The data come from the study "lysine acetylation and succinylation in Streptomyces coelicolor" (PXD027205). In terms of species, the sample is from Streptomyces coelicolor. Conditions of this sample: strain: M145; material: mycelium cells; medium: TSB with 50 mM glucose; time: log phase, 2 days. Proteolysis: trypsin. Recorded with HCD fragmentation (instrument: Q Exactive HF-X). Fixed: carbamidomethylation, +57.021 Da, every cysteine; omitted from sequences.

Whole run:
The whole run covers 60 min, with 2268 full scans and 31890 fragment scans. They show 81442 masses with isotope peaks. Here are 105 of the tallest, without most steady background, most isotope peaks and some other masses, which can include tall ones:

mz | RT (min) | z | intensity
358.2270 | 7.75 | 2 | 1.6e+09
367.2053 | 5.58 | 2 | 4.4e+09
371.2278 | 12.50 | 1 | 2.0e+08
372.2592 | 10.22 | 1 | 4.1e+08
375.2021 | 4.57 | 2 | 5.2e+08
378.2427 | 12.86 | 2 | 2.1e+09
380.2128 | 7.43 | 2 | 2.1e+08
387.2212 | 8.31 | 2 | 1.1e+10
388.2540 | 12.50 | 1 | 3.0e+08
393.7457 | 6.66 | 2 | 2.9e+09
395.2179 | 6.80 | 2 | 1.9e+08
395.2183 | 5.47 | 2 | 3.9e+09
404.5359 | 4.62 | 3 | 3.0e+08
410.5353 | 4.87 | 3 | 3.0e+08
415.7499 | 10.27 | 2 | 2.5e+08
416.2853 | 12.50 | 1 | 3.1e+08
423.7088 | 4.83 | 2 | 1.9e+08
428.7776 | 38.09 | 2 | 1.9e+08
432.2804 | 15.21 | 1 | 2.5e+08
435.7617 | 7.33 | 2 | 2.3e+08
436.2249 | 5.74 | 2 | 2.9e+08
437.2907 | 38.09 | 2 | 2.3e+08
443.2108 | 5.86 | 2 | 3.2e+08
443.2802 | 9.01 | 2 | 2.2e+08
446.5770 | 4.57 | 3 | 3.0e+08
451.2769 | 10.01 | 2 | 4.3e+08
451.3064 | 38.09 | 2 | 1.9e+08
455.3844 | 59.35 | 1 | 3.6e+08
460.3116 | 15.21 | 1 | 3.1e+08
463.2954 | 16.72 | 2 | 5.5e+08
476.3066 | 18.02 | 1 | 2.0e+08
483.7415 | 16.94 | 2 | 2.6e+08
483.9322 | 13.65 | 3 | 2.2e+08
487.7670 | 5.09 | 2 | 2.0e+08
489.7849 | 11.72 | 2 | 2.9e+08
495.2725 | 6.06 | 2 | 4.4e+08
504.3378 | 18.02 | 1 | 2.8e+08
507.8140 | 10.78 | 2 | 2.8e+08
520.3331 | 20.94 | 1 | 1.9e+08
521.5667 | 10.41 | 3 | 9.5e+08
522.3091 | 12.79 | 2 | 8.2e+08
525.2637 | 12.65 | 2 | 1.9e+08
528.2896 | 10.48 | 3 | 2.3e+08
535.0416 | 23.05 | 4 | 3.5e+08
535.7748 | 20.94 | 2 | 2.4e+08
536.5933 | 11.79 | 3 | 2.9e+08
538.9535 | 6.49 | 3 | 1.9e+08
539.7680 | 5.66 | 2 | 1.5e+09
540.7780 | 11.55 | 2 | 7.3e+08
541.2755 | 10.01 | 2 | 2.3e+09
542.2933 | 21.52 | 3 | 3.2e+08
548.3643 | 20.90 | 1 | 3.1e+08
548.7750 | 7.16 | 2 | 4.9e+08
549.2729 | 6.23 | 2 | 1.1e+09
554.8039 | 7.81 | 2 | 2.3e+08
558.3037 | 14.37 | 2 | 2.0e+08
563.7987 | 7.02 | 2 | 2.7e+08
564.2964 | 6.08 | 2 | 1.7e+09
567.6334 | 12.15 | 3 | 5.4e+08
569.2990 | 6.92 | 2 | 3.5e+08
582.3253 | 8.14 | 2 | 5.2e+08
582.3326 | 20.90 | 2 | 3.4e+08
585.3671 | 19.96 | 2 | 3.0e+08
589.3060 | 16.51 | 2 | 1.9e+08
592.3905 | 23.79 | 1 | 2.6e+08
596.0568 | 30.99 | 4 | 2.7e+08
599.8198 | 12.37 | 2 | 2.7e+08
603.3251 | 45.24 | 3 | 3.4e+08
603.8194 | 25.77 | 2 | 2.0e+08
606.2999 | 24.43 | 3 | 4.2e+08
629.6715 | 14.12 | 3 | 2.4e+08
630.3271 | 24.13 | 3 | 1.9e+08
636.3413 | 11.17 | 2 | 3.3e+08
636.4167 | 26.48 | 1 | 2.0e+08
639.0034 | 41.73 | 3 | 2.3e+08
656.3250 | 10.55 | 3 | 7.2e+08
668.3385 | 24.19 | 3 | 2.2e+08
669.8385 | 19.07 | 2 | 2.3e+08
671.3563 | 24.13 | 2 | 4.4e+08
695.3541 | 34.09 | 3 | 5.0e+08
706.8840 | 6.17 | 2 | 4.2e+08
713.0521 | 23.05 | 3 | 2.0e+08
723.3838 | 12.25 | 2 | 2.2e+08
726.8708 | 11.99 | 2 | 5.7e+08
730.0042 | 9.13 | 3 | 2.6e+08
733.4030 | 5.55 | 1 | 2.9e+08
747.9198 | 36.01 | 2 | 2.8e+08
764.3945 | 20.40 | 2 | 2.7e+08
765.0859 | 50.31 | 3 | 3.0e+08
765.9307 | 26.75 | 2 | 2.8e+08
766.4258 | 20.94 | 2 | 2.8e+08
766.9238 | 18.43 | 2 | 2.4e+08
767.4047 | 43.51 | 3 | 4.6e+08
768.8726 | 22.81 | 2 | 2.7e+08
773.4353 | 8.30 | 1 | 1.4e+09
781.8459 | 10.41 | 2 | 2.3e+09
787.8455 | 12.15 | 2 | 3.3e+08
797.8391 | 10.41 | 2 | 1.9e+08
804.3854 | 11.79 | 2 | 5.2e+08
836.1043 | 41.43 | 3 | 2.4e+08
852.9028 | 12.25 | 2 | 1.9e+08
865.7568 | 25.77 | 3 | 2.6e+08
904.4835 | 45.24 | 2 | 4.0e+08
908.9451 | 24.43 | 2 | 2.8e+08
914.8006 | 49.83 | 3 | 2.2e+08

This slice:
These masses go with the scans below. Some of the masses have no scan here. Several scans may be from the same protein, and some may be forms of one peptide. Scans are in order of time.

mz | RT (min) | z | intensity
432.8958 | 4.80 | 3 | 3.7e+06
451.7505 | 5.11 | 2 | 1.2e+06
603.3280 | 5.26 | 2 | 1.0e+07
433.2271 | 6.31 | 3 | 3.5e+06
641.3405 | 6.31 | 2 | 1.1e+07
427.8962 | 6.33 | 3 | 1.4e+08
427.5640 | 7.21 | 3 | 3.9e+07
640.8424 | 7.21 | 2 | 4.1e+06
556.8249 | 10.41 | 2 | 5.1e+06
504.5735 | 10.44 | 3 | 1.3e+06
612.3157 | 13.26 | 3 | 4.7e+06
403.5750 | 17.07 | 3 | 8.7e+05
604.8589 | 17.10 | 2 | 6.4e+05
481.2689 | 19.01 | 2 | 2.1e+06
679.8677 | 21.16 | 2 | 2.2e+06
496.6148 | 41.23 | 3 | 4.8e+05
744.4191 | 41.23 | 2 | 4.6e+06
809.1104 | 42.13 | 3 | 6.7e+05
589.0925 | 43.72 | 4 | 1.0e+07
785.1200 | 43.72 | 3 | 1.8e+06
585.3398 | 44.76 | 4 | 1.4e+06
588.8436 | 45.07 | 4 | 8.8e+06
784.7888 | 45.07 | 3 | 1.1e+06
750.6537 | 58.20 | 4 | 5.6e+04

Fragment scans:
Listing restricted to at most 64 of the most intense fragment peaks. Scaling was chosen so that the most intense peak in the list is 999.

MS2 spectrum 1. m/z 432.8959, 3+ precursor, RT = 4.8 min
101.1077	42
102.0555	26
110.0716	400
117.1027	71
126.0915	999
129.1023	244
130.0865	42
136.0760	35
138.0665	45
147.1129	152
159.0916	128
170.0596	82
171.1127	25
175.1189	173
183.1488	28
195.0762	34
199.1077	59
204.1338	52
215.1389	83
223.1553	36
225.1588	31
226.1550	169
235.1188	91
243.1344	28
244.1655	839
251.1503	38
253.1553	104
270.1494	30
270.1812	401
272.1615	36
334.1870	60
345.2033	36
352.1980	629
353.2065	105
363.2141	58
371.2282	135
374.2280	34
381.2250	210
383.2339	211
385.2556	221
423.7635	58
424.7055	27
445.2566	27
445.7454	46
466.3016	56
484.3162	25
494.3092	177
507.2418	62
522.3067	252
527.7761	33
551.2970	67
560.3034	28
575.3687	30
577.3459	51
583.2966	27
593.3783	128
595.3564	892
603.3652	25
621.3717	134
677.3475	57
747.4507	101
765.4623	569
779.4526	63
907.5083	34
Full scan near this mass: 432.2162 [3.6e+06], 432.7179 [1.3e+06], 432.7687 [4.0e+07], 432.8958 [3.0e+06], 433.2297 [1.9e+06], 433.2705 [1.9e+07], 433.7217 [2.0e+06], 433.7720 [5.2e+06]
Ions assigned:
ion	m/z
y1 +R	175.1189
y3 +PI	385.2556
y6 +SK[Acetyl]H	779.4526
y7 +Q	907.5083
y8++ +M[Oxidation]	527.7761
b2 +IE	243.1344
y6-H2O++	381.2250
y7-H2O++	445.2566
y7-NH3++	445.7454
y9-H2O++	583.2966
a2	215.1389
Imm-E	102.0555
Imm-H	110.0716
Imm-K(ac)-NH3	126.0915
Interpretation: IEM[Oxidation]QSK[Acetyl]HPIR
Est. probability: 0.99
Source protein: Malate oxidoreductase (SCO2951, Q9L1U4)

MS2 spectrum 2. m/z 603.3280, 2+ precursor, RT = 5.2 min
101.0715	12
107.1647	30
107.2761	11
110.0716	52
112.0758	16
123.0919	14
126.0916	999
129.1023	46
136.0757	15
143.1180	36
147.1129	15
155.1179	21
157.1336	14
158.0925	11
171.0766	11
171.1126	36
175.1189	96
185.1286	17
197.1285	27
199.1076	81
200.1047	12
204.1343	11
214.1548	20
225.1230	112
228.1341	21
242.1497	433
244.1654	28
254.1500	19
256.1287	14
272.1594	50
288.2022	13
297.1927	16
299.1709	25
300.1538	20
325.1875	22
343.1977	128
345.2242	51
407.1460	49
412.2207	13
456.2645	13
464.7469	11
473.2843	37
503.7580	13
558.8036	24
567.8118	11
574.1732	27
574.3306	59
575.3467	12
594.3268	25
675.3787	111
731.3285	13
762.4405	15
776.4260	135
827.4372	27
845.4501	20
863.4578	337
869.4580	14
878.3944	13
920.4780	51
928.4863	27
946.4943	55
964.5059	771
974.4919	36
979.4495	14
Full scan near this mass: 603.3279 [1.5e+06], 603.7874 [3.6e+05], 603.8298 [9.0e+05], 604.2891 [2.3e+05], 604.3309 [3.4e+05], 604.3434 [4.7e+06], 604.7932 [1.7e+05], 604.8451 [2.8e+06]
Ions assigned:
ion	m/z
y1 +R	175.1189
y2 +L	288.2022
y3 +G	345.2242
y4 +Q	473.2843
y5 +T	574.3306
y6 +T	675.3787
y7 +T	776.4260
y8 +S	863.4578
y9 +T	964.5059
y10++ +K[Acetyl]	567.8118
b2 +AK[Acetyl]	242.1497
b3 +T	343.1977
y1-NH3	158.0925
y8-H2O	845.4501
y9-H2O	946.4943
y10-H2O++	558.8036
b2-NH3	225.1230
b3-H2O	325.1875
b4-H2O	412.2207
a2	214.1548
prec-H2O++	594.3268
internal GL	171.1126
internal K[Acetyl]T-CO	244.1654
internal K[Acetyl]T-H2O	254.1500
internal K[Acetyl]T	272.1594
internal QGL	299.1709
Imm-Q	101.0715
Imm-K(ac)-NH3	126.0916
Imm-K(ac)	143.1180
Interpretation: AK[Acetyl]TSTTTQGLR
Est. probability: 0.99
Source protein: Phosphodiesterase (SCO5843, O50517)

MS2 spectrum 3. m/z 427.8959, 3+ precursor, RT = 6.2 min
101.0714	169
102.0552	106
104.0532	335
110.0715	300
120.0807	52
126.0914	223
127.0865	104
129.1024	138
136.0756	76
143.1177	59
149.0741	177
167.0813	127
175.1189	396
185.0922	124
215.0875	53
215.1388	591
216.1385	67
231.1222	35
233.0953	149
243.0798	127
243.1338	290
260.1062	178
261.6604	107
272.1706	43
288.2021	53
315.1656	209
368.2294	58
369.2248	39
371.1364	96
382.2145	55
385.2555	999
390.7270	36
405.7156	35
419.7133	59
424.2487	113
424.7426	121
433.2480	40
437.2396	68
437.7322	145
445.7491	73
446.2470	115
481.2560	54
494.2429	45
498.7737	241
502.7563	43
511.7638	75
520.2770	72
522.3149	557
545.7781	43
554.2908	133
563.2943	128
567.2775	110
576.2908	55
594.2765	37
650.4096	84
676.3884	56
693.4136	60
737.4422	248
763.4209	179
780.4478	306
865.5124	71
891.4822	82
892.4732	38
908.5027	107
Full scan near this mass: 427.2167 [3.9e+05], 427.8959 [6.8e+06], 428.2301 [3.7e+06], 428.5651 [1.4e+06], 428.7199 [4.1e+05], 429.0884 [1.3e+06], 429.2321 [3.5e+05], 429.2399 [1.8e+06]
Compared with scan 1, this peptide measures about 15.00 Da lighter. Recurring here: scan 1's b2, y1 and y3. Shifted by that mass, divided by the ion's charge: that scan's y8++ to 520.2770.
Ions assigned:
ion	m/z
y1 +R	175.1189
y2 +I	288.2021
y3 +P	385.2555
y4 +H	522.3149
y4++	261.6604
y5 +K[Carbamyl]	693.4136
y6 +S	780.4478
y6++	390.7270
y7 +Q	908.5027
y8++ +M	520.2770
b2 +IE	243.1338
y3-NH3	368.2294
y5-NH3	676.3884
y6-NH3	763.4209
y6-NH3++	382.2145
y7-NH3	891.4822
y7-H2O++	445.7491
y7-NH3++	446.2470
y8-NH3++	511.7638
a2	215.1388
internal MQ	260.1062
Imm-Q	101.0714
Imm-E	102.0552
Imm-M	104.0532
Imm-H	110.0715
Interpretation: IEMQSK[Carbamyl]HPIR
Est. probability: 0.90
Source protein: Malate oxidoreductase (SCO2951, Q9L1U4)

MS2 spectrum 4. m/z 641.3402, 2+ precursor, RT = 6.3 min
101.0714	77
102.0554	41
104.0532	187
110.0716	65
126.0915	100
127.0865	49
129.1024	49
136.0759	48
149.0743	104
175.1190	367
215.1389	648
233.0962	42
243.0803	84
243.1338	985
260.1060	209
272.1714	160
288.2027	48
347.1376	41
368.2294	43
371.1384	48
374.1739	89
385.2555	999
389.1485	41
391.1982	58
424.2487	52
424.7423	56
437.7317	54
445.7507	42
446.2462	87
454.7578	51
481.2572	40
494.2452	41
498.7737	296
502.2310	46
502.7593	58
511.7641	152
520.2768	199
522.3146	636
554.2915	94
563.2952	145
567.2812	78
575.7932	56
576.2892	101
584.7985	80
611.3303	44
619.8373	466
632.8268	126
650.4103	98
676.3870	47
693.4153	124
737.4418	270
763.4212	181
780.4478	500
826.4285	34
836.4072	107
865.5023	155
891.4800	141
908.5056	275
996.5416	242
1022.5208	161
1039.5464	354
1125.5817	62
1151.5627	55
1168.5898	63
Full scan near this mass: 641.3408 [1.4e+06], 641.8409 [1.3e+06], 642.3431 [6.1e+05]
Same neutral mass as scan 3, at another charge and at about the same time. The peaks in common include that scan's y1, y2, y3, y4, y5, y6, y7 and y8++.
Ions assigned:
ion	m/z
y1 +R	175.1190
y2 +I	288.2027
y3 +P	385.2555
y4 +H	522.3146
y5 +K[Carbamyl]	693.4153
y6 +S	780.4478
y7 +Q	908.5056
y7++	454.7578
y8 +M	1039.5464
y8++	520.2768
y9 +E	1168.5898
y9++	584.7985
b2 +IE	243.1338
b3 +M	374.1739
b4 +Q	502.2310
y3-NH3	368.2294
y5-NH3	676.3870
y6-NH3	763.4212
y7-NH3	891.4800
y7-H2O++	445.7507
y7-NH3++	446.2462
y8-NH3	1022.5208
y8-NH3++	511.7641
y9-NH3	1151.5627
y9-H2O++	575.7932
y9-NH3++	576.2892
a2	215.1389
prec-NH3++	632.8268
internal MQ	260.1060
internal MQS	347.1376
internal EMQ-H2O	371.1384
internal EMQ	389.1485
Imm-Q	101.0714
Imm-E	102.0554
Imm-M	104.0532
Imm-H	110.0716
Interpretation: IEMQSK[Carbamyl]HPIR
Est. probability: 0.90
Source protein: Malate oxidoreductase (SCO2951, Q9L1U4)

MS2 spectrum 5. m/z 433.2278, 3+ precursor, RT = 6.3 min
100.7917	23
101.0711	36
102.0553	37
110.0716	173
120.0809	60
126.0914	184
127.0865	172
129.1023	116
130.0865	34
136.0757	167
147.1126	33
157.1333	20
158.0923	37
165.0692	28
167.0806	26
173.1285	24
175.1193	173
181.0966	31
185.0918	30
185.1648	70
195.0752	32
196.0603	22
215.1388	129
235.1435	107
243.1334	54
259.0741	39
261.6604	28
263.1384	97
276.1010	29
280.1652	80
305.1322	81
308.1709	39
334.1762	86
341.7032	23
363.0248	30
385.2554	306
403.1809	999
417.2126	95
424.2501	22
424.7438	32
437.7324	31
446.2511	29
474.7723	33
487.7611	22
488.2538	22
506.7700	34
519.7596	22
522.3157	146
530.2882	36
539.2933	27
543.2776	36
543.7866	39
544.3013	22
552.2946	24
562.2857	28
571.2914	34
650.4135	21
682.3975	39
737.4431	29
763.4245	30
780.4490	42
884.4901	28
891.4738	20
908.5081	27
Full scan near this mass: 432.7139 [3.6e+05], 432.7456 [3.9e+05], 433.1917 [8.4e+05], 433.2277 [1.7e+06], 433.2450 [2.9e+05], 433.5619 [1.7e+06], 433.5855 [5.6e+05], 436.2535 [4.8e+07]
Compared with scan 3, this peptide measures about 16.00 Da heavier. Shared peaks include scan 3's b2, y1, y3, y4, y4++, y6 and y7.
Ions assigned:
ion	m/z
y1 +R	175.1193
y3 +PI	385.2554
y4 +H	522.3157
y4++	261.6604
y6 +SK[Carbamyl]	780.4490
y7 +Q	908.5081
b2 +IE	243.1334
b9++	562.2857
y1-NH3	158.0923
y6-NH3	763.4245
y7-NH3	891.4738
y8-NH3++	519.7596
a2	215.1388
Imm-Q	101.0711
Imm-E	102.0553
Imm-H	110.0716
Interpretation: IEM[Oxidation]QSK[Carbamyl]HPIR
Est. probability: 0.80
Source protein: Malate oxidoreductase (SCO2951, Q9L1U4), if the peptide is right

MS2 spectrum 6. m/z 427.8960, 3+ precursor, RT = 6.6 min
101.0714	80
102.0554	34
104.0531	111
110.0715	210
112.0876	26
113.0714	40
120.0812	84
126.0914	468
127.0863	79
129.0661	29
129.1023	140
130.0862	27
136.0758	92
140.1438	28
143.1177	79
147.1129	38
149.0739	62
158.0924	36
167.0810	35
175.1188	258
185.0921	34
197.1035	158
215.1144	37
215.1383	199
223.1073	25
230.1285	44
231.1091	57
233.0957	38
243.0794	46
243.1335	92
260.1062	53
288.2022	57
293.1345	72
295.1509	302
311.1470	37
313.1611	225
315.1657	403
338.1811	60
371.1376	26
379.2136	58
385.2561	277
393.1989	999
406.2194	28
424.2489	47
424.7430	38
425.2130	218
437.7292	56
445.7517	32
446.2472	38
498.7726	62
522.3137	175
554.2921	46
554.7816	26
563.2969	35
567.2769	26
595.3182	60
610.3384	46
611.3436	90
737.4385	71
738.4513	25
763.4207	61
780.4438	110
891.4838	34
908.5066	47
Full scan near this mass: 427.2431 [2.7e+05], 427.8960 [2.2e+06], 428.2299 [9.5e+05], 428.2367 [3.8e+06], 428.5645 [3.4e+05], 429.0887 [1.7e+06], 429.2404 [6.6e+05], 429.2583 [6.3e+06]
Same precursor as scan 3 and at about the same time. Recurring here: scan 3's b2, y1, y2, y3, y4, y6 and y7.
Ions assigned:
ion	m/z
y1 +R	175.1188
y2 +I	288.2022
y3 +P	385.2561
y4 +H	522.3137
y6 +SK[Carbamyl]	780.4438
y7 +Q	908.5066
b2 +IE	243.1335
y1-NH3	158.0924
y6-NH3	763.4207
y7-NH3	891.4838
y7-H2O++	445.7517
y7-NH3++	446.2472
a2	215.1383
internal K[Carbamyl]HP	406.2194
Imm-Q	101.0714
Imm-E	102.0554
Imm-M	104.0531
Imm-H	110.0715
Imm-R-NH3	112.0876
Interpretation: IEMQSK[Carbamyl]HPIR
Est. probability: 0.90
Source protein: Malate oxidoreductase (SCO2951, Q9L1U4)

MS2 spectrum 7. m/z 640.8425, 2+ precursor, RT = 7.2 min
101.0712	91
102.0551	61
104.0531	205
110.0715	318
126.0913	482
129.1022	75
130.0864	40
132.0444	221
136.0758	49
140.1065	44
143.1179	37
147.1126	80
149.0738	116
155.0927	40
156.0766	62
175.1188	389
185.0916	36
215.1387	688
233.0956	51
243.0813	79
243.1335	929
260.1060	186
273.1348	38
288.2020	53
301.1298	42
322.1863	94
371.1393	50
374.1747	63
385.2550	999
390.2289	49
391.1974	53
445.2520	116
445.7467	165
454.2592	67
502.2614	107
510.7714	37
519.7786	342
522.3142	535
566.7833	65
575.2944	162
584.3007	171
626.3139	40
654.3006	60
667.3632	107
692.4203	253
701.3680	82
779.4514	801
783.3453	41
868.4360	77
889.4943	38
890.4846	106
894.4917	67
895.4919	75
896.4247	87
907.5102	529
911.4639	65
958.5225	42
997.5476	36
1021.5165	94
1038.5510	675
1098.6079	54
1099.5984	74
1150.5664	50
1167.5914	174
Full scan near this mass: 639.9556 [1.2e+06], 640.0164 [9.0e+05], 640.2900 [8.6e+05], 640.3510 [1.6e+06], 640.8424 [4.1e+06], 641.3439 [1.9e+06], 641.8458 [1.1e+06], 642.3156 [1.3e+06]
Compared with scan 1, the neutral mass is about 16.00 Da lighter. Shared peaks include scan 1's b2, y1, y3, y6 and y7. Moved by the same mass, divided by the ion's charge: scan 1's y8++ to 519.7786.
Ions assigned:
ion	m/z
y1 +R	175.1188
y2 +I	288.2020
y3 +P	385.2550
y4 +H	522.3142
y5 +K[Acetyl]	692.4203
y6 +S	779.4514
y6++	390.2289
y7 +Q	907.5102
y7++	454.2592
y8 +M	1038.5510
y8++	519.7786
y9 +E	1167.5914
y9++	584.3007
b2 +IE	243.1335
b3 +M	374.1747
b7	896.4247
y7-H2O	889.4943
y7-NH3	890.4846
y7-H2O++	445.2520
y7-NH3++	445.7467
y8-NH3	1021.5165
y8-H2O++	510.7714
y9-NH3	1150.5664
y9-H2O++	575.2944
a2	215.1387
a7	868.4360
internal MQ	260.1060
Imm-Q	101.0712
Imm-E	102.0551
Imm-M	104.0531
Imm-H	110.0715
Imm-K(ac)-NH3	126.0913
Imm-K(ac)	143.1179
Interpretation: IEMQSK[Acetyl]HPIR
Est. probability: 0.99
Source protein: Malate oxidoreductase (SCO2951, Q9L1U4)

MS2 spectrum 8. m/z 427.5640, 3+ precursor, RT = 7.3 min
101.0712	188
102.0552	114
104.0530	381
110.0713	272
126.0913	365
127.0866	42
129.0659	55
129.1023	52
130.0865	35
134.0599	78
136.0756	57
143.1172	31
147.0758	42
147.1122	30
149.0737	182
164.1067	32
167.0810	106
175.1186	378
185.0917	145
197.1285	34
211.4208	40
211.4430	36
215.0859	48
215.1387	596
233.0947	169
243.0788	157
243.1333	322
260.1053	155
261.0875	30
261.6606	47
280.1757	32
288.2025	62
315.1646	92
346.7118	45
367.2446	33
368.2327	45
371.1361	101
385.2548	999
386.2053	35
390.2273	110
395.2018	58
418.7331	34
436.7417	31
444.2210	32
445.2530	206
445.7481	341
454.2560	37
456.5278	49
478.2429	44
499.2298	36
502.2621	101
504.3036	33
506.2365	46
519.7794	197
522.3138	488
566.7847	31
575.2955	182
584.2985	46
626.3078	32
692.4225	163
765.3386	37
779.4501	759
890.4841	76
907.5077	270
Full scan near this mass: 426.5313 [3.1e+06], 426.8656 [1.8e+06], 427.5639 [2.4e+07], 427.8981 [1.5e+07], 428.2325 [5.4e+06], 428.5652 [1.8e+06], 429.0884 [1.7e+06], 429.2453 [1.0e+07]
Same neutral mass as scan 7, in a different charge state and at about the same time. Recurring here: scan 7's y4, y5, y6, y6++, y7, y7++, y8++ and y9++.
Ions assigned:
ion	m/z
y1 +R	175.1186
y2 +I	288.2025
y3 +P	385.2548
y4 +H	522.3138
y4++	261.6606
y5 +K[Acetyl]	692.4225
y5++	346.7118
y6 +S	779.4501
y6++	390.2273
y7 +Q	907.5077
y7++	454.2560
y8++ +M	519.7794
y9++ +E	584.2985
b2 +IE	243.1333
y3-H2O	367.2446
y4-H2O	504.3036
y7-NH3	890.4841
y7-H2O++	445.2530
y7-NH3++	445.7481
y9-H2O++	575.2955
a2	215.1387
internal EM-CO	233.0947
internal EM-H2O	243.0788
internal MQ	260.1053
internal EM	261.0875
internal QSK[Acetyl]	386.2053
internal SK[Acetyl]H	395.2018
Imm-Q	101.0712
Imm-E	102.0552
Imm-M	104.0530
Imm-H	110.0713
Imm-K(ac)-NH3	126.0913
Imm-K(ac)	143.1172
Interpretation: IEMQSK[Acetyl]HPIR
Est. probability: 0.99
Source protein: Malate oxidoreductase (SCO2951, Q9L1U4)

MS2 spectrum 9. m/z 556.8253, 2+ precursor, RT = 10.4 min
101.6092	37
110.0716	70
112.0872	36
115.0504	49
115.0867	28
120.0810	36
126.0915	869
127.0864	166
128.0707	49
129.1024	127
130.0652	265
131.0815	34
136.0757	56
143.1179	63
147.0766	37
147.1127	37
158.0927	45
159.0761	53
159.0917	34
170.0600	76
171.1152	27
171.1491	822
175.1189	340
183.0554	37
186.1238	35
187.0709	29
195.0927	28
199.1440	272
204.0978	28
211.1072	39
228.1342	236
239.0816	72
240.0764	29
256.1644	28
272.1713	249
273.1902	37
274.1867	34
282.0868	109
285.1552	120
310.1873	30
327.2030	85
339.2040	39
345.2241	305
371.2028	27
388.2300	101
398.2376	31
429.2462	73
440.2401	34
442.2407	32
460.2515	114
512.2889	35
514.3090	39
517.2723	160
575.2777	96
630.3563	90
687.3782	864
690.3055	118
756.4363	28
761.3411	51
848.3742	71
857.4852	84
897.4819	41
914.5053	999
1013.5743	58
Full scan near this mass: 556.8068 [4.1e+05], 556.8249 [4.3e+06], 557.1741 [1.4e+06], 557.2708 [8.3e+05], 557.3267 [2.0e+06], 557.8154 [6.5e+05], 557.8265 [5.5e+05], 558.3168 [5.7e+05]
Ions assigned:
ion	m/z
y1 +R	175.1189
y2 +V	274.1867
y3 +N	388.2300
y4 +E	517.2723
y5 +I	630.3563
y6 +G	687.3782
y7 +K[Acetyl]	857.4852
y7++	429.2462
y8 +G	914.5053
y9 +V	1013.5743
b2 +VV	199.1440
b3 +G	256.1644
y1-NH3	158.0927
y3-NH3	371.2028
y8-NH3	897.4819
a2	171.1491
internal GK[Acetyl]	228.1342
internal GK[Acetyl]G	285.1552
internal VGK[Acetyl]	327.2030
internal GK[Acetyl]GI	398.2376
Imm-R-NH3	112.0872
Imm-K(ac)-NH3	126.0915
Imm-K(ac)	143.1179
Interpretation: VVGK[Acetyl]GIENVR
Est. probability: 0.99
Source protein: Malate oxidoreductase (SCO2951, Q9L1U4)

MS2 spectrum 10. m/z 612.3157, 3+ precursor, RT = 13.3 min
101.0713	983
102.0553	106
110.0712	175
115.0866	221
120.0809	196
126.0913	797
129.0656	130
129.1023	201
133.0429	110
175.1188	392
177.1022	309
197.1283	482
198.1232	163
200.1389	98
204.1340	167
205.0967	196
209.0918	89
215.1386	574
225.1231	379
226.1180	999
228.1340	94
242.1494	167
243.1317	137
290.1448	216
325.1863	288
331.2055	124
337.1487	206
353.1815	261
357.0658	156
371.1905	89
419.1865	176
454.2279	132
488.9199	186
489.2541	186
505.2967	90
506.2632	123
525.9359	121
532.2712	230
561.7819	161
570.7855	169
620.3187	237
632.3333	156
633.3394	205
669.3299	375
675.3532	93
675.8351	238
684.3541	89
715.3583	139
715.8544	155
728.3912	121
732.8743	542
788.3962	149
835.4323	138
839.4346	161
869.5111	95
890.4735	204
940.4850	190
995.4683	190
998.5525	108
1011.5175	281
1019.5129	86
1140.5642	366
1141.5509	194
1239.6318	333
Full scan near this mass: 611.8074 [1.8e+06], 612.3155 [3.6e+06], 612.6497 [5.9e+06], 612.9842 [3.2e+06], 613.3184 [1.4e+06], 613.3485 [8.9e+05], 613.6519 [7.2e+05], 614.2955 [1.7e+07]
Ions assigned:
ion	m/z
y1 +R	175.1188
y2 +D	290.1448
y3 +E	419.1865
y4 +I	532.2712
y5 +H	669.3299
y6 +K[Acetyl]	839.4346
y7 +T	940.4850
y8 +A	1011.5175
y8++	506.2632
y9 +E	1140.5642
y9++	570.7855
y10 +V	1239.6318
y10++	620.3187
y11++ +Q	684.3541
y12++ +P	732.8743
y12+++	488.9199
b2 +EL	243.1317
b3 +Q	371.1905
y9-H2O++	561.7819
y11-NH3++	675.8351
y13-NH3++	788.3962
b2-H2O	225.1231
b3-H2O	353.1815
a1	102.0553
a2	215.1386
internal QP-CO	198.1232
internal QV-CO	200.1389
internal QP	226.1180
internal QV	228.1340
internal LQ	242.1494
internal PQV	325.1863
internal PQVE	454.2279
Imm-Q	101.0713
Imm-H	110.0712
Imm-K(ac)-NH3	126.0913
y12+++ 13C	489.2541
Interpretation: ELQPQVEATK[Acetyl]HIEDR
Est. probability: 0.99
Source protein: Histidinol dehydrogenase (hisD, P16245)

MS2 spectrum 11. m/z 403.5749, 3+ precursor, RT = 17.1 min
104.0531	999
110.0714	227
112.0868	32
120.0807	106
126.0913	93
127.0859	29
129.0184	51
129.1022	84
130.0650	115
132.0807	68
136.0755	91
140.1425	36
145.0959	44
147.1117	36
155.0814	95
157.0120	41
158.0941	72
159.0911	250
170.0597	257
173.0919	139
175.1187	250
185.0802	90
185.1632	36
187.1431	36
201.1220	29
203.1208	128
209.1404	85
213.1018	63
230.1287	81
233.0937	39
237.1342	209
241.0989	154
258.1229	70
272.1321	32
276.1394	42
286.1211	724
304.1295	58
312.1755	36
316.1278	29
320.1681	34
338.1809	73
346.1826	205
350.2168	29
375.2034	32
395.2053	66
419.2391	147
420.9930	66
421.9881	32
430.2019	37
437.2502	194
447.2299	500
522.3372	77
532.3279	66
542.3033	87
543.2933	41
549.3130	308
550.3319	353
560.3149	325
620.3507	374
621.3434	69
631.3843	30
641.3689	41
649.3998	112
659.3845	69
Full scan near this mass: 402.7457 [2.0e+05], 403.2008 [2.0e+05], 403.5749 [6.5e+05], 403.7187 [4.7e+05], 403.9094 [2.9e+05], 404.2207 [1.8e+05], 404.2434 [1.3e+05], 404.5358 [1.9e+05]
Ions assigned:
ion	m/z
y1 +R	175.1187
y3 +GN	346.1826
y4 +T	447.2299
y5 +L	560.3149
y6 +V	659.3845
b2 +HV	237.1342
b3 +T	338.1809
b4 +V	437.2502
b5 +L	550.3319
b6 +V	649.3998
y1-NH3	158.0941
y2-NH3	272.1321
y4-NH3	430.2019
y5-H2O	542.3033
y5-NH3	543.2933
y6-H2O	641.3689
b3-H2O	320.1681
b4-H2O	419.2391
b5-H2O	532.3279
a2	209.1404
a5	522.3372
Imm-H	110.0714
Imm-R-NH3	112.0868
Interpretation: HVTVLVLTGNR
Est. probability: 0.99
Source protein: Phosphodiesterase (SCO5843, O50517)

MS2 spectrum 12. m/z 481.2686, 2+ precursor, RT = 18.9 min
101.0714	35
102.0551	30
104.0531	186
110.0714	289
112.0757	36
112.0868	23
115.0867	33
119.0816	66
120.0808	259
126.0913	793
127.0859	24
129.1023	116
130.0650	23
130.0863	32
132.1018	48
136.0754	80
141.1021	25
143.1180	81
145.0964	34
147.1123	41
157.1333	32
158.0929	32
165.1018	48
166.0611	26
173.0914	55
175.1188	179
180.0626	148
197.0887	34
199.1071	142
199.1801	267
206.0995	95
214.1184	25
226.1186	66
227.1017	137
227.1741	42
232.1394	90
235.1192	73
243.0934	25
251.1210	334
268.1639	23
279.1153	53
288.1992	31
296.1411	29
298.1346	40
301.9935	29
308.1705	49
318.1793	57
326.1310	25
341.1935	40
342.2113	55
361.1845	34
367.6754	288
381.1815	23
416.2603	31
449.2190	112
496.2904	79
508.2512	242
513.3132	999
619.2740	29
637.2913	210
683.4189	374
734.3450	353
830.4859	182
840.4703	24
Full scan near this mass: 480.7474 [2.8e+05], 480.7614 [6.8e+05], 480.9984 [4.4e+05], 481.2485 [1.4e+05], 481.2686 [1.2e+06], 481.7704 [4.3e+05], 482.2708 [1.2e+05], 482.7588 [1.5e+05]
Ions assigned:
ion	m/z
y1 +R	175.1188
y2 +L	288.1992
y3 +Q	416.2603
y4 +P	513.3132
y5 +K[Acetyl]	683.4189
y5++	342.2113
y6 +F	830.4859
b2 +MF	279.1153
b3 +K[Acetyl]	449.2190
y1-NH3	158.0929
y4-NH3	496.2904
a2	251.1210
Imm-Q	101.0714
Imm-M	104.0531
Imm-R-NH3	112.0868
Imm-F	120.0808
Imm-K(ac)-NH3	126.0913
Imm-K(ac)	143.1180
Interpretation: MFK[Acetyl]PQLR
Est. probability: 0.99
Source protein: ATP/GTP-binding protein (SCO2363, Q9KY27)

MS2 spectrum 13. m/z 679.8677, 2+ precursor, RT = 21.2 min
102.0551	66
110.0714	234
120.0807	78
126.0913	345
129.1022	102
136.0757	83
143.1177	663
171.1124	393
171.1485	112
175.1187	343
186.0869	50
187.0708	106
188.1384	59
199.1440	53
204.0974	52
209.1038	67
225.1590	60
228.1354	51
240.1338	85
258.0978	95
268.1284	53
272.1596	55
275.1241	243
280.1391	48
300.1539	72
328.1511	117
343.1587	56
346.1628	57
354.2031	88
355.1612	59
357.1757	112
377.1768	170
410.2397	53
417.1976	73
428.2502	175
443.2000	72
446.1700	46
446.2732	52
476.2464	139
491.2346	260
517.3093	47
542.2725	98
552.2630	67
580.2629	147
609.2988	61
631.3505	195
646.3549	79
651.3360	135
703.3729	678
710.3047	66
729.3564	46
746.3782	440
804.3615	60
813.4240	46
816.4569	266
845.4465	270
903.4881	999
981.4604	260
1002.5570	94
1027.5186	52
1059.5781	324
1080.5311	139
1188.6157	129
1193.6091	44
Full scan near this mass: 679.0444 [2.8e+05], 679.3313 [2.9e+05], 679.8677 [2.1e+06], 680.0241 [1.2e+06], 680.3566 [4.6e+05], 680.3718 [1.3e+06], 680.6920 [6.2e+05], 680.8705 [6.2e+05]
Ions assigned:
ion	m/z
y1 +R	175.1187
y3 +SD	377.1768
y4 +V	476.2464
y5 +K[Acetyl]	646.3549
y6 +G	703.3729
y7 +L	816.4569
y8 +S	903.4881
y9 +V	1002.5570
y10 +G	1059.5781
y11 +E	1188.6157
b2 +GI	171.1124
b3 +E	300.1539
b4 +G	357.1757
a2	143.1177
a3	272.1596
internal EG	187.0708
internal GK[Acetyl]	228.1354
internal SLGK[Acetyl]	428.2502
Imm-E	102.0551
Imm-K(ac)-NH3	126.0913
Interpretation: GIEGVSLGK[Acetyl]VSDR
Est. probability: 0.99
Source protein: Malate oxidoreductase (SCO2951, Q9L1U4)

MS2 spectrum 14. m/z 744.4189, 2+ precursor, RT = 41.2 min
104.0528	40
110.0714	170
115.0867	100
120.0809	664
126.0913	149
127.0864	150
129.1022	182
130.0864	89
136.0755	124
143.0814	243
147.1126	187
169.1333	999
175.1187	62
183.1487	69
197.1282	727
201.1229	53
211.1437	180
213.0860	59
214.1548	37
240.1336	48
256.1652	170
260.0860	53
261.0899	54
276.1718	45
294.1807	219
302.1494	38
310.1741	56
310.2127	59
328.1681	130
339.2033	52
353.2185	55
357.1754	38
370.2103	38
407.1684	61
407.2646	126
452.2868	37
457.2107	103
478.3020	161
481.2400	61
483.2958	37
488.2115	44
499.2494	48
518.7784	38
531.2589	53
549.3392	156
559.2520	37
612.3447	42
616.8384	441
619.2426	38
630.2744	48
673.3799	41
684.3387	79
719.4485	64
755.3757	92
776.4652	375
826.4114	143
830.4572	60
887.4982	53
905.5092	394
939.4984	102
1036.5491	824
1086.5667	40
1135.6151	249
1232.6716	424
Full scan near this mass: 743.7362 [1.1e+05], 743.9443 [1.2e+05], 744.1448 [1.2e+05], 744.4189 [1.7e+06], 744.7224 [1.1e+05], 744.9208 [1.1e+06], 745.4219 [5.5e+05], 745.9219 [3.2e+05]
Ions assigned:
ion	m/z
y1 +K	147.1126
y2 +F	294.1807
y3 +L	407.2646
y4 +A	478.3020
y5 +A	549.3392
y6 +K[Acetyl]	719.4485
y7 +G	776.4652
y8 +E	905.5092
y9 +M	1036.5491
y9++	518.7784
y10 +V	1135.6151
y11 +P	1232.6716
y11++	616.8384
y12++ +L	673.3799
b2 +AA	143.0814
b3 +L	256.1652
b4 +P	353.2185
b5 +V	452.2868
b9	939.4984
y1-H2O	129.1022
y1-NH3	130.0864
y2-H2O	276.1718
y8-H2O	887.4982
a2	115.0867
internal PV-CO	169.1333
internal LP-CO	183.1487
internal PV	197.1282
internal LP	211.1437
internal ME	261.0899
internal LPV	310.2127
internal PVM	328.1681
internal EGK[Acetyl]	357.1754
internal GK[Acetyl]AA	370.2103
internal PVME	457.2107
internal PVMEGK[Acetyl]	684.3387
Imm-M	104.0528
Imm-F	120.0809
Imm-K(ac)-NH3	126.0913
Interpretation: AALPVMEGK[Acetyl]AALFK
Est. probability: 0.99
Source protein: Malate oxidoreductase (SCO2951, Q9L1U4)

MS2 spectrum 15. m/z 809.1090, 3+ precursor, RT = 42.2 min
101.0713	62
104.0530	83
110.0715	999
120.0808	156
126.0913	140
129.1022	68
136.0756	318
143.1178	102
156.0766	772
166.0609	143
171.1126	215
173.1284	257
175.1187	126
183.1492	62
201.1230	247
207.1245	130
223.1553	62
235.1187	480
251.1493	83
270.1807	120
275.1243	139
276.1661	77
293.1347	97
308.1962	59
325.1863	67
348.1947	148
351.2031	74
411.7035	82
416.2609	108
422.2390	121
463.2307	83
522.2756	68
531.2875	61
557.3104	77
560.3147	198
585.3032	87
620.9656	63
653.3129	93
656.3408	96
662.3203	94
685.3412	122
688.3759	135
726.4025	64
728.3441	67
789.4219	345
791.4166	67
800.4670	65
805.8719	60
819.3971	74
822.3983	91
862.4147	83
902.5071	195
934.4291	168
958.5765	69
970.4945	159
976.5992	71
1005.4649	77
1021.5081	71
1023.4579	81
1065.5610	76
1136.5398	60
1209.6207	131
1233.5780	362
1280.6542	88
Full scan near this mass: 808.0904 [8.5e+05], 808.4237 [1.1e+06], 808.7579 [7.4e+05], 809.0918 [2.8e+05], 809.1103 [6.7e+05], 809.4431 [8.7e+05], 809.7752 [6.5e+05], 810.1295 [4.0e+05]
Ions assigned: -
Interpretation: unassigned

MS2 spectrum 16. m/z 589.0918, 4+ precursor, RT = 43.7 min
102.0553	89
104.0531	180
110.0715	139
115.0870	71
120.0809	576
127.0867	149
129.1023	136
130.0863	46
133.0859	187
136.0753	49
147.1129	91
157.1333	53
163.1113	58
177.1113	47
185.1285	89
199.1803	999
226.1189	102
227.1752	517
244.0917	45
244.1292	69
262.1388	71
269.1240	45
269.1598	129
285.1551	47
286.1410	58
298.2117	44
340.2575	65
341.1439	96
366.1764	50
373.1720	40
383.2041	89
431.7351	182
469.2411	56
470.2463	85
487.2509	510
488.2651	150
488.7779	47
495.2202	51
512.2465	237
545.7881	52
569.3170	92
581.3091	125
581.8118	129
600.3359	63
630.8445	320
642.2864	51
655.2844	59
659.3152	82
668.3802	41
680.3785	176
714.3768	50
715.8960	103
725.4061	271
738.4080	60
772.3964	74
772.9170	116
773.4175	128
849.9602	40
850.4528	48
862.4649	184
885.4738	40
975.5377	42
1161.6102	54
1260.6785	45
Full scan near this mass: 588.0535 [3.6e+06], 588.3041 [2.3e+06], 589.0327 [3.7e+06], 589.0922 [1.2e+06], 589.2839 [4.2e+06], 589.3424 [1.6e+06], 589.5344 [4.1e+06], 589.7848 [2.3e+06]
Ions assigned:
ion	m/z
y4	470.2463
y5 +V	569.3170
y6 +V	668.3802
y7 +G	725.4061
y8 +H	862.4649
y8++	431.7351
y9 +I	975.5377
y10++ +D	545.7881
y11 +A	1161.6102
y11++	581.3091
y12 +V	1260.6785
y12++	630.8445
y13++ +V	680.3785
y14++ +A	715.8960
y15++ +N	772.9170
b2 +LL	227.1752
b3 +L	340.2575
a2	199.1803
internal LA-CO	157.1333
internal LA	185.1285
internal K[Acetyl]N	285.1551
internal VAD	286.1410
internal LLA	298.2117
internal DIH	366.1764
Imm-H	110.0715
y11++ 13C	581.8118
y15++ 13C	773.4175
Interpretation: LLLAAGVK[Acetyl]NAVVADIHGVVHTGR selected as M+1
Est. probability: 0.80
Other contenders: LLLAAGVK[Acetyl]N[Deamidated]AVVADIHGVVHTGR (confidence 0.15)
Source protein: Malate oxidoreductase (SCO2951, Q9L1U4)

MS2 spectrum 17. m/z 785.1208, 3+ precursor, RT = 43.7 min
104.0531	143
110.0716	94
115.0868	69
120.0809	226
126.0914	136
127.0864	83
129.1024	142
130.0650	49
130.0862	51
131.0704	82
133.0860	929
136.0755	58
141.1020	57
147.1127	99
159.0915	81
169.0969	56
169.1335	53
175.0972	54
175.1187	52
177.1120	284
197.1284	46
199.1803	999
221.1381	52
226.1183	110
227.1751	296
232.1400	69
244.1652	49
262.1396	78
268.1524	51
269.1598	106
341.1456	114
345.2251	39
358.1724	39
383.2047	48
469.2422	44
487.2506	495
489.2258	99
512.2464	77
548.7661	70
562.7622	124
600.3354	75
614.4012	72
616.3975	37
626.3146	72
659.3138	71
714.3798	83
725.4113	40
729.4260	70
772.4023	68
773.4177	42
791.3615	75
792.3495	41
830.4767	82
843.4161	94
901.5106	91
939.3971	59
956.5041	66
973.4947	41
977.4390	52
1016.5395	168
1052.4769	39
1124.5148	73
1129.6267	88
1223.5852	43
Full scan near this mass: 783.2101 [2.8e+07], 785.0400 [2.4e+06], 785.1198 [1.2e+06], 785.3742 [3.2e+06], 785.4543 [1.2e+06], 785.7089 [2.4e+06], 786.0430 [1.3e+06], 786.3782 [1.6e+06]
Ions assigned: -
Interpretation: no reliable match

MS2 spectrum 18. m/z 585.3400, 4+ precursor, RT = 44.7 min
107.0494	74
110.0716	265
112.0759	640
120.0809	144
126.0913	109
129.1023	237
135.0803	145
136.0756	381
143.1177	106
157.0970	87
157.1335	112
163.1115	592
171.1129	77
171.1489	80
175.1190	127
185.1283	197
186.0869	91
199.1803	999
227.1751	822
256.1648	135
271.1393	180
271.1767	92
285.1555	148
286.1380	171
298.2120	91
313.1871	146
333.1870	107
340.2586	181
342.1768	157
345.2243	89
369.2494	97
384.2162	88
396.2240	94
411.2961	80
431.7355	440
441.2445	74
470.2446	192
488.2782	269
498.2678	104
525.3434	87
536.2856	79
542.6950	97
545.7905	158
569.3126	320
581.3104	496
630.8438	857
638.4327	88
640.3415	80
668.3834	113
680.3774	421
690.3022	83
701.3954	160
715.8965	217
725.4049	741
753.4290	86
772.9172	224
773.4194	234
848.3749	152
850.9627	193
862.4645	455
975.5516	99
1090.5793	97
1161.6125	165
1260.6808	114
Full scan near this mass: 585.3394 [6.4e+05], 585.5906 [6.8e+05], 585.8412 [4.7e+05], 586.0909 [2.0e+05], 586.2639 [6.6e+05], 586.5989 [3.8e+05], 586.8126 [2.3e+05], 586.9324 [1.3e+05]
Ions assigned:
ion	m/z
y1 +R	175.1190
y3 +TG	333.1870
y4 +H	470.2446
y5 +V	569.3126
y6 +V	668.3834
y7 +G	725.4049
y8 +H	862.4645
y8++	431.7355
y9 +I	975.5516
y9++	488.2782
y10 +D	1090.5793
y10++	545.7905
y11 +A	1161.6125
y11++	581.3104
y12 +V	1260.6808
y12++	630.8438
y13++ +V	680.3774
y14++ +A	715.8965
y15++ +N	772.9172
y16++ +K[Formyl]	850.9627
b2 +LL	227.1751
b3 +L	340.2586
b4 +A	411.2961
a2	199.1803
internal GV-CO	129.1023
internal AV-CO	143.1177
internal GV	157.0970
internal LA-CO	157.1335
internal AV	171.1129
internal LA	185.1283
internal NA	186.0869
internal VK[Formyl]	256.1648
internal K[Formyl]N	271.1393
internal NAV	285.1555
internal VAD	286.1380
internal LLA	298.2120
internal GVK[Formyl]	313.1871
internal K[Formyl]NA	342.1768
internal LLAA	369.2494
internal VK[Formyl]NA	441.2445
Imm-H	110.0716
y15++ 13C	773.4194
Interpretation: LLLAAGVK[Formyl]NAVVADIHGVVHTGR
Est. probability: 0.90
Source protein: Malate oxidoreductase (SCO2951, Q9L1U4)

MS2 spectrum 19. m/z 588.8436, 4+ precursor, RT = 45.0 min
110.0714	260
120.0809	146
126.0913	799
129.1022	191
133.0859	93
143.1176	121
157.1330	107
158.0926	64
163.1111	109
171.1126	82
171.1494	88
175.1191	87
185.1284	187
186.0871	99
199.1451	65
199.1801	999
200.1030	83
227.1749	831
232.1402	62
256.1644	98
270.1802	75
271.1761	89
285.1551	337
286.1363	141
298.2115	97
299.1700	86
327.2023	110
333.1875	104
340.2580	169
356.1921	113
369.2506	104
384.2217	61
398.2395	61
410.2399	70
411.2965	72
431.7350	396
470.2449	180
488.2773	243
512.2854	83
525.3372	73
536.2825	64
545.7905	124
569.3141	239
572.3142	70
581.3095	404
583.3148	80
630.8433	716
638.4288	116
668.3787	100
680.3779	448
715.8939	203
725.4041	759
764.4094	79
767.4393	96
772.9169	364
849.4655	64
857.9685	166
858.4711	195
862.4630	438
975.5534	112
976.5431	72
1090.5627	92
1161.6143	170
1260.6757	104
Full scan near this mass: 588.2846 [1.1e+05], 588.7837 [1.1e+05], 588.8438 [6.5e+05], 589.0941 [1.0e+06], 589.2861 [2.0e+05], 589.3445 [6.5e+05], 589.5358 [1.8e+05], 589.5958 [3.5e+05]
Against scan 18, the neutral mass is about 14.01 Da heavier. Shared peaks include that scan's y10++, y11, y11++, y12, y12++, y13++, y14++ and y15++. Shifted by that mass, divided by the ion's charge: that scan's y16++ to 857.9685.
Ions assigned:
ion	m/z
y1 +R	175.1191
y2 +G	232.1402
y3 +T	333.1875
y4 +H	470.2449
y5 +V	569.3141
y6 +V	668.3787
y7 +G	725.4041
y8 +H	862.4630
y8++	431.7350
y9 +I	975.5534
y9++	488.2773
y10++ +D	545.7905
y11 +A	1161.6143
y11++	581.3095
y12 +V	1260.6757
y12++	630.8433
y13++ +V	680.3779
y14++ +A	715.8939
y15++ +N	772.9169
y16++ +K[Acetyl]	857.9685
y16+++	572.3142
b2 +LL	227.1749
b3 +L	340.2580
b4 +A	411.2965
b7 +AGV	638.4288
y1-NH3	158.0926
y15-NH3++	764.4094
a2	199.1801
internal LA-CO	157.1330
internal AV	171.1126
internal VV-CO	171.1494
internal LA	185.1284
internal NA	186.0871
internal VV	199.1451
internal AAG	200.1030
internal LAA	256.1644
internal VK[Acetyl]	270.1802
internal K[Acetyl]N	285.1551
internal LLA	298.2115
internal AAGV	299.1700
internal GVK[Acetyl]	327.2023
internal K[Acetyl]NA	356.1921
internal LLAA	369.2506
internal VK[Acetyl]N	384.2217
internal AGVK[Acetyl]	398.2395
Imm-H	110.0714
Imm-K(ac)-NH3	126.0913
Imm-K(ac)	143.1176
y16++ 13C	858.4711
Interpretation: LLLAAGVK[Acetyl]NAVVADIHGVVHTGR
Est. probability: 0.99
Source protein: Malate oxidoreductase (SCO2951, Q9L1U4)

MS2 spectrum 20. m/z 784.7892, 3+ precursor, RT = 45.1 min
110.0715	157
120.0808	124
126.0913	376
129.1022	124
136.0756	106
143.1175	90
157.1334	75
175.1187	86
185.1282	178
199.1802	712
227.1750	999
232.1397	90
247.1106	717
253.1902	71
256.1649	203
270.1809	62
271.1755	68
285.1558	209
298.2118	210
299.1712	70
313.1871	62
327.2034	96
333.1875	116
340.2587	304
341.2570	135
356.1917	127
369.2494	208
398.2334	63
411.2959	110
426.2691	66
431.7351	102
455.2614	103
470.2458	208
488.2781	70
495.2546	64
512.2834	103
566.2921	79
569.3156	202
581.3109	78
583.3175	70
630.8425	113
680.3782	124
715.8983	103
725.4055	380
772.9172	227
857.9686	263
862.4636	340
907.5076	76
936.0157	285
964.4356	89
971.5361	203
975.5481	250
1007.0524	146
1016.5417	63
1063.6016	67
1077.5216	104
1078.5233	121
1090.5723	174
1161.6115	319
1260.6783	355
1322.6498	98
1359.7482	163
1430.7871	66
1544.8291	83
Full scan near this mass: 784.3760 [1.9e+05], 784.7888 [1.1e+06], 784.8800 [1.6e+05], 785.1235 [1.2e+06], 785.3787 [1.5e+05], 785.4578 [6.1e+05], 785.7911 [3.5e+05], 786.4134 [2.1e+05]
The same neutral mass as scan 19, at another charge and at about the same time. Recurring here: scan 19's y11, y11++, y12, y12++, y13++, y14++, y15++ and y16++.
Ions assigned:
ion	m/z
y1 +R	175.1187
y2 +G	232.1397
y3 +T	333.1875
y4 +H	470.2458
y5 +V	569.3156
y7 +GV	725.4055
y8 +H	862.4636
y8++	431.7351
y9 +I	975.5481
y9++	488.2781
y10 +D	1090.5723
y11 +A	1161.6115
y11++	581.3109
y12 +V	1260.6783
y12++	630.8425
y13 +V	1359.7482
y13++	680.3782
y14 +A	1430.7871
y14++	715.8983
y15 +N	1544.8291
y15++	772.9172
y16++ +K[Acetyl]	857.9686
y17++ +V	907.5076
y18++ +G	936.0157
y19++ +A	971.5361
y20++ +A	1007.0524
y21++ +L	1063.6016
b2 +LL	227.1750
b3 +L	340.2587
b4 +A	411.2959
a2	199.1802
internal LA-CO	157.1334
internal LA	185.1282
internal LAA	256.1649
internal VK[Acetyl]	270.1809
internal K[Acetyl]N	285.1558
internal LLA	298.2118
internal AAGV	299.1712
internal LAAG	313.1871
internal GVK[Acetyl]	327.2034
internal K[Acetyl]NA	356.1917
internal LLAA	369.2494
internal VK[Acetyl]NA	455.2614
Imm-H	110.0715
Imm-K(ac)-NH3	126.0913
Imm-K(ac)	143.1175
Interpretation: LLLAAGVK[Acetyl]NAVVADIHGVVHTGR
Est. probability: 0.99
Source protein: Malate oxidoreductase (SCO2951, Q9L1U4)

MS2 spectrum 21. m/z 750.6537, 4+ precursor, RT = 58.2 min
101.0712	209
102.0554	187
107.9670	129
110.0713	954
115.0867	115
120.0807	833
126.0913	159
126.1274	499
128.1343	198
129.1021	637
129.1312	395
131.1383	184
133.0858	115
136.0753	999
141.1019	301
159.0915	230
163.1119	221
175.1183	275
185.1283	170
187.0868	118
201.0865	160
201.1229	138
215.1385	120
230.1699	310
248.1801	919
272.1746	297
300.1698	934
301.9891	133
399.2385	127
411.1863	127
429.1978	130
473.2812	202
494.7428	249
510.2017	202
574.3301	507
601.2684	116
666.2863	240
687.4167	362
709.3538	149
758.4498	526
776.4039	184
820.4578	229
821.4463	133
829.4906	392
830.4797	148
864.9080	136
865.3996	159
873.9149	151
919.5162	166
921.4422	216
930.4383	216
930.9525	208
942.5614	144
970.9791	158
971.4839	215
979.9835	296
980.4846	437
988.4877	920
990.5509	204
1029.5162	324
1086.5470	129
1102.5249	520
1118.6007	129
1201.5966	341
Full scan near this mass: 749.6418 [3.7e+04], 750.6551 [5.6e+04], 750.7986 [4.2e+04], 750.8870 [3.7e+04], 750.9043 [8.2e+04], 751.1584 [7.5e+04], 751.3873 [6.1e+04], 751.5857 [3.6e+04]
Ions assigned:
ion	m/z
y1 +R	175.1183
y4 +NAL	473.2812
y5 +T	574.3301
y6 +L	687.4167
y7 +A	758.4498
y8 +A	829.4906
y9 +L	942.5614
b2 +EA	201.0865
b4 +LD	429.1978
b16++	873.9149
b17++ +I	930.4383
b18++ +V	979.9835
b19++ +V	1029.5162
b4-H2O	411.1863
b16-H2O++	864.9080
b16-NH3++	865.3996
b17-H2O++	921.4422
b18-H2O++	970.9791
a1	102.0554
Imm-Q	101.0712
Imm-H	110.0713
Imm-F	120.0807
b18-H2O++ 13C	971.4839
b18++ 13C	980.4846
Interpretation: EALDIPVFHDDQHGTAIVVLAALTNALR
Est. probability: 0.90
Source protein: Malate oxidoreductase (SCO2951, Q9L1U4)

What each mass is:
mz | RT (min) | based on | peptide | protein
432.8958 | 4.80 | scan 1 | IEM[Oxidation]QSK[Acetyl]HPIR | Malate oxidoreductase (Q9L1U4)
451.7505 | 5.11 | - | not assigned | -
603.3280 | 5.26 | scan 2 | AK[Acetyl]TSTTTQGLR | Phosphodiesterase (O50517)
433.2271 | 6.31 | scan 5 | IEM[Oxidation]QSK[Carbamyl]HPIR (uncertain) | Malate oxidoreductase (Q9L1U4), if the peptide is right
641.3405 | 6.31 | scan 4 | IEMQSK[Carbamyl]HPIR | Malate oxidoreductase (Q9L1U4)
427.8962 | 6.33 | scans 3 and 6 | IEMQSK[Carbamyl]HPIR | Malate oxidoreductase (Q9L1U4)
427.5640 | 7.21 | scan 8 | IEMQSK[Acetyl]HPIR | Malate oxidoreductase (Q9L1U4)
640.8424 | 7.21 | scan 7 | IEMQSK[Acetyl]HPIR | Malate oxidoreductase (Q9L1U4)
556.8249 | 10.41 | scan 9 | VVGK[Acetyl]GIENVR | Malate oxidoreductase (Q9L1U4)
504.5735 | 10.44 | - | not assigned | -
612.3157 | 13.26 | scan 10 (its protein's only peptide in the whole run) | ELQPQVEATK[Acetyl]HIEDR | hisD (rests on one peptide)
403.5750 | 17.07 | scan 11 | HVTVLVLTGNR | Phosphodiesterase (O50517)
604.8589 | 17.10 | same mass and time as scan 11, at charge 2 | HVTVLVLTGNR | Phosphodiesterase (O50517)
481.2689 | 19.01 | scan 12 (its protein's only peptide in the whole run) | MFK[Acetyl]PQLR | ATP/GTP-binding protein (Q9KY27) (rests on one peptide)
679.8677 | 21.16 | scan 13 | GIEGVSLGK[Acetyl]VSDR | Malate oxidoreductase (Q9L1U4)
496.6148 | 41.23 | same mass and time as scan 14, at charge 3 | AALPVMEGK[Acetyl]AALFK | Malate oxidoreductase (Q9L1U4)
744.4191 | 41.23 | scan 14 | AALPVMEGK[Acetyl]AALFK | Malate oxidoreductase (Q9L1U4)
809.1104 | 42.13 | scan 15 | not assigned | -
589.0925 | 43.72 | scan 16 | LLLAAGVK[Acetyl]NAVVADIHGVVHTGR selected as M+1 (uncertain) | Malate oxidoreductase (Q9L1U4)
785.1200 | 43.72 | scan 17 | not assigned | -
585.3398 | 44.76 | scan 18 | LLLAAGVK[Formyl]NAVVADIHGVVHTGR | Malate oxidoreductase (Q9L1U4)
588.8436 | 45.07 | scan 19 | LLLAAGVK[Acetyl]NAVVADIHGVVHTGR | Malate oxidoreductase (Q9L1U4)
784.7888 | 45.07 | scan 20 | LLLAAGVK[Acetyl]NAVVADIHGVVHTGR | Malate oxidoreductase (Q9L1U4)
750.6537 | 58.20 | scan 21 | EALDIPVFHDDQHGTAIVVLAALTNALR | Malate oxidoreductase (Q9L1U4)

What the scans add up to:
- Scans 1, 3, 4, 6, 7, 8, 9, 13, 14, 16, 18, 19, 20 and 21: 6 peptides of Malate oxidoreductase (SCO2951, Q9L1U4). These scans cover residues 74-86, 96-105, 161-174, 227-264 and 280-302 of its 471 residues. Scan 5 may belong here too.
- Scans 2 and 11: 2 peptides of Phosphodiesterase (SCO5843, O50517). These scans cover residues 2-12 and 57-67 of its 195 residues.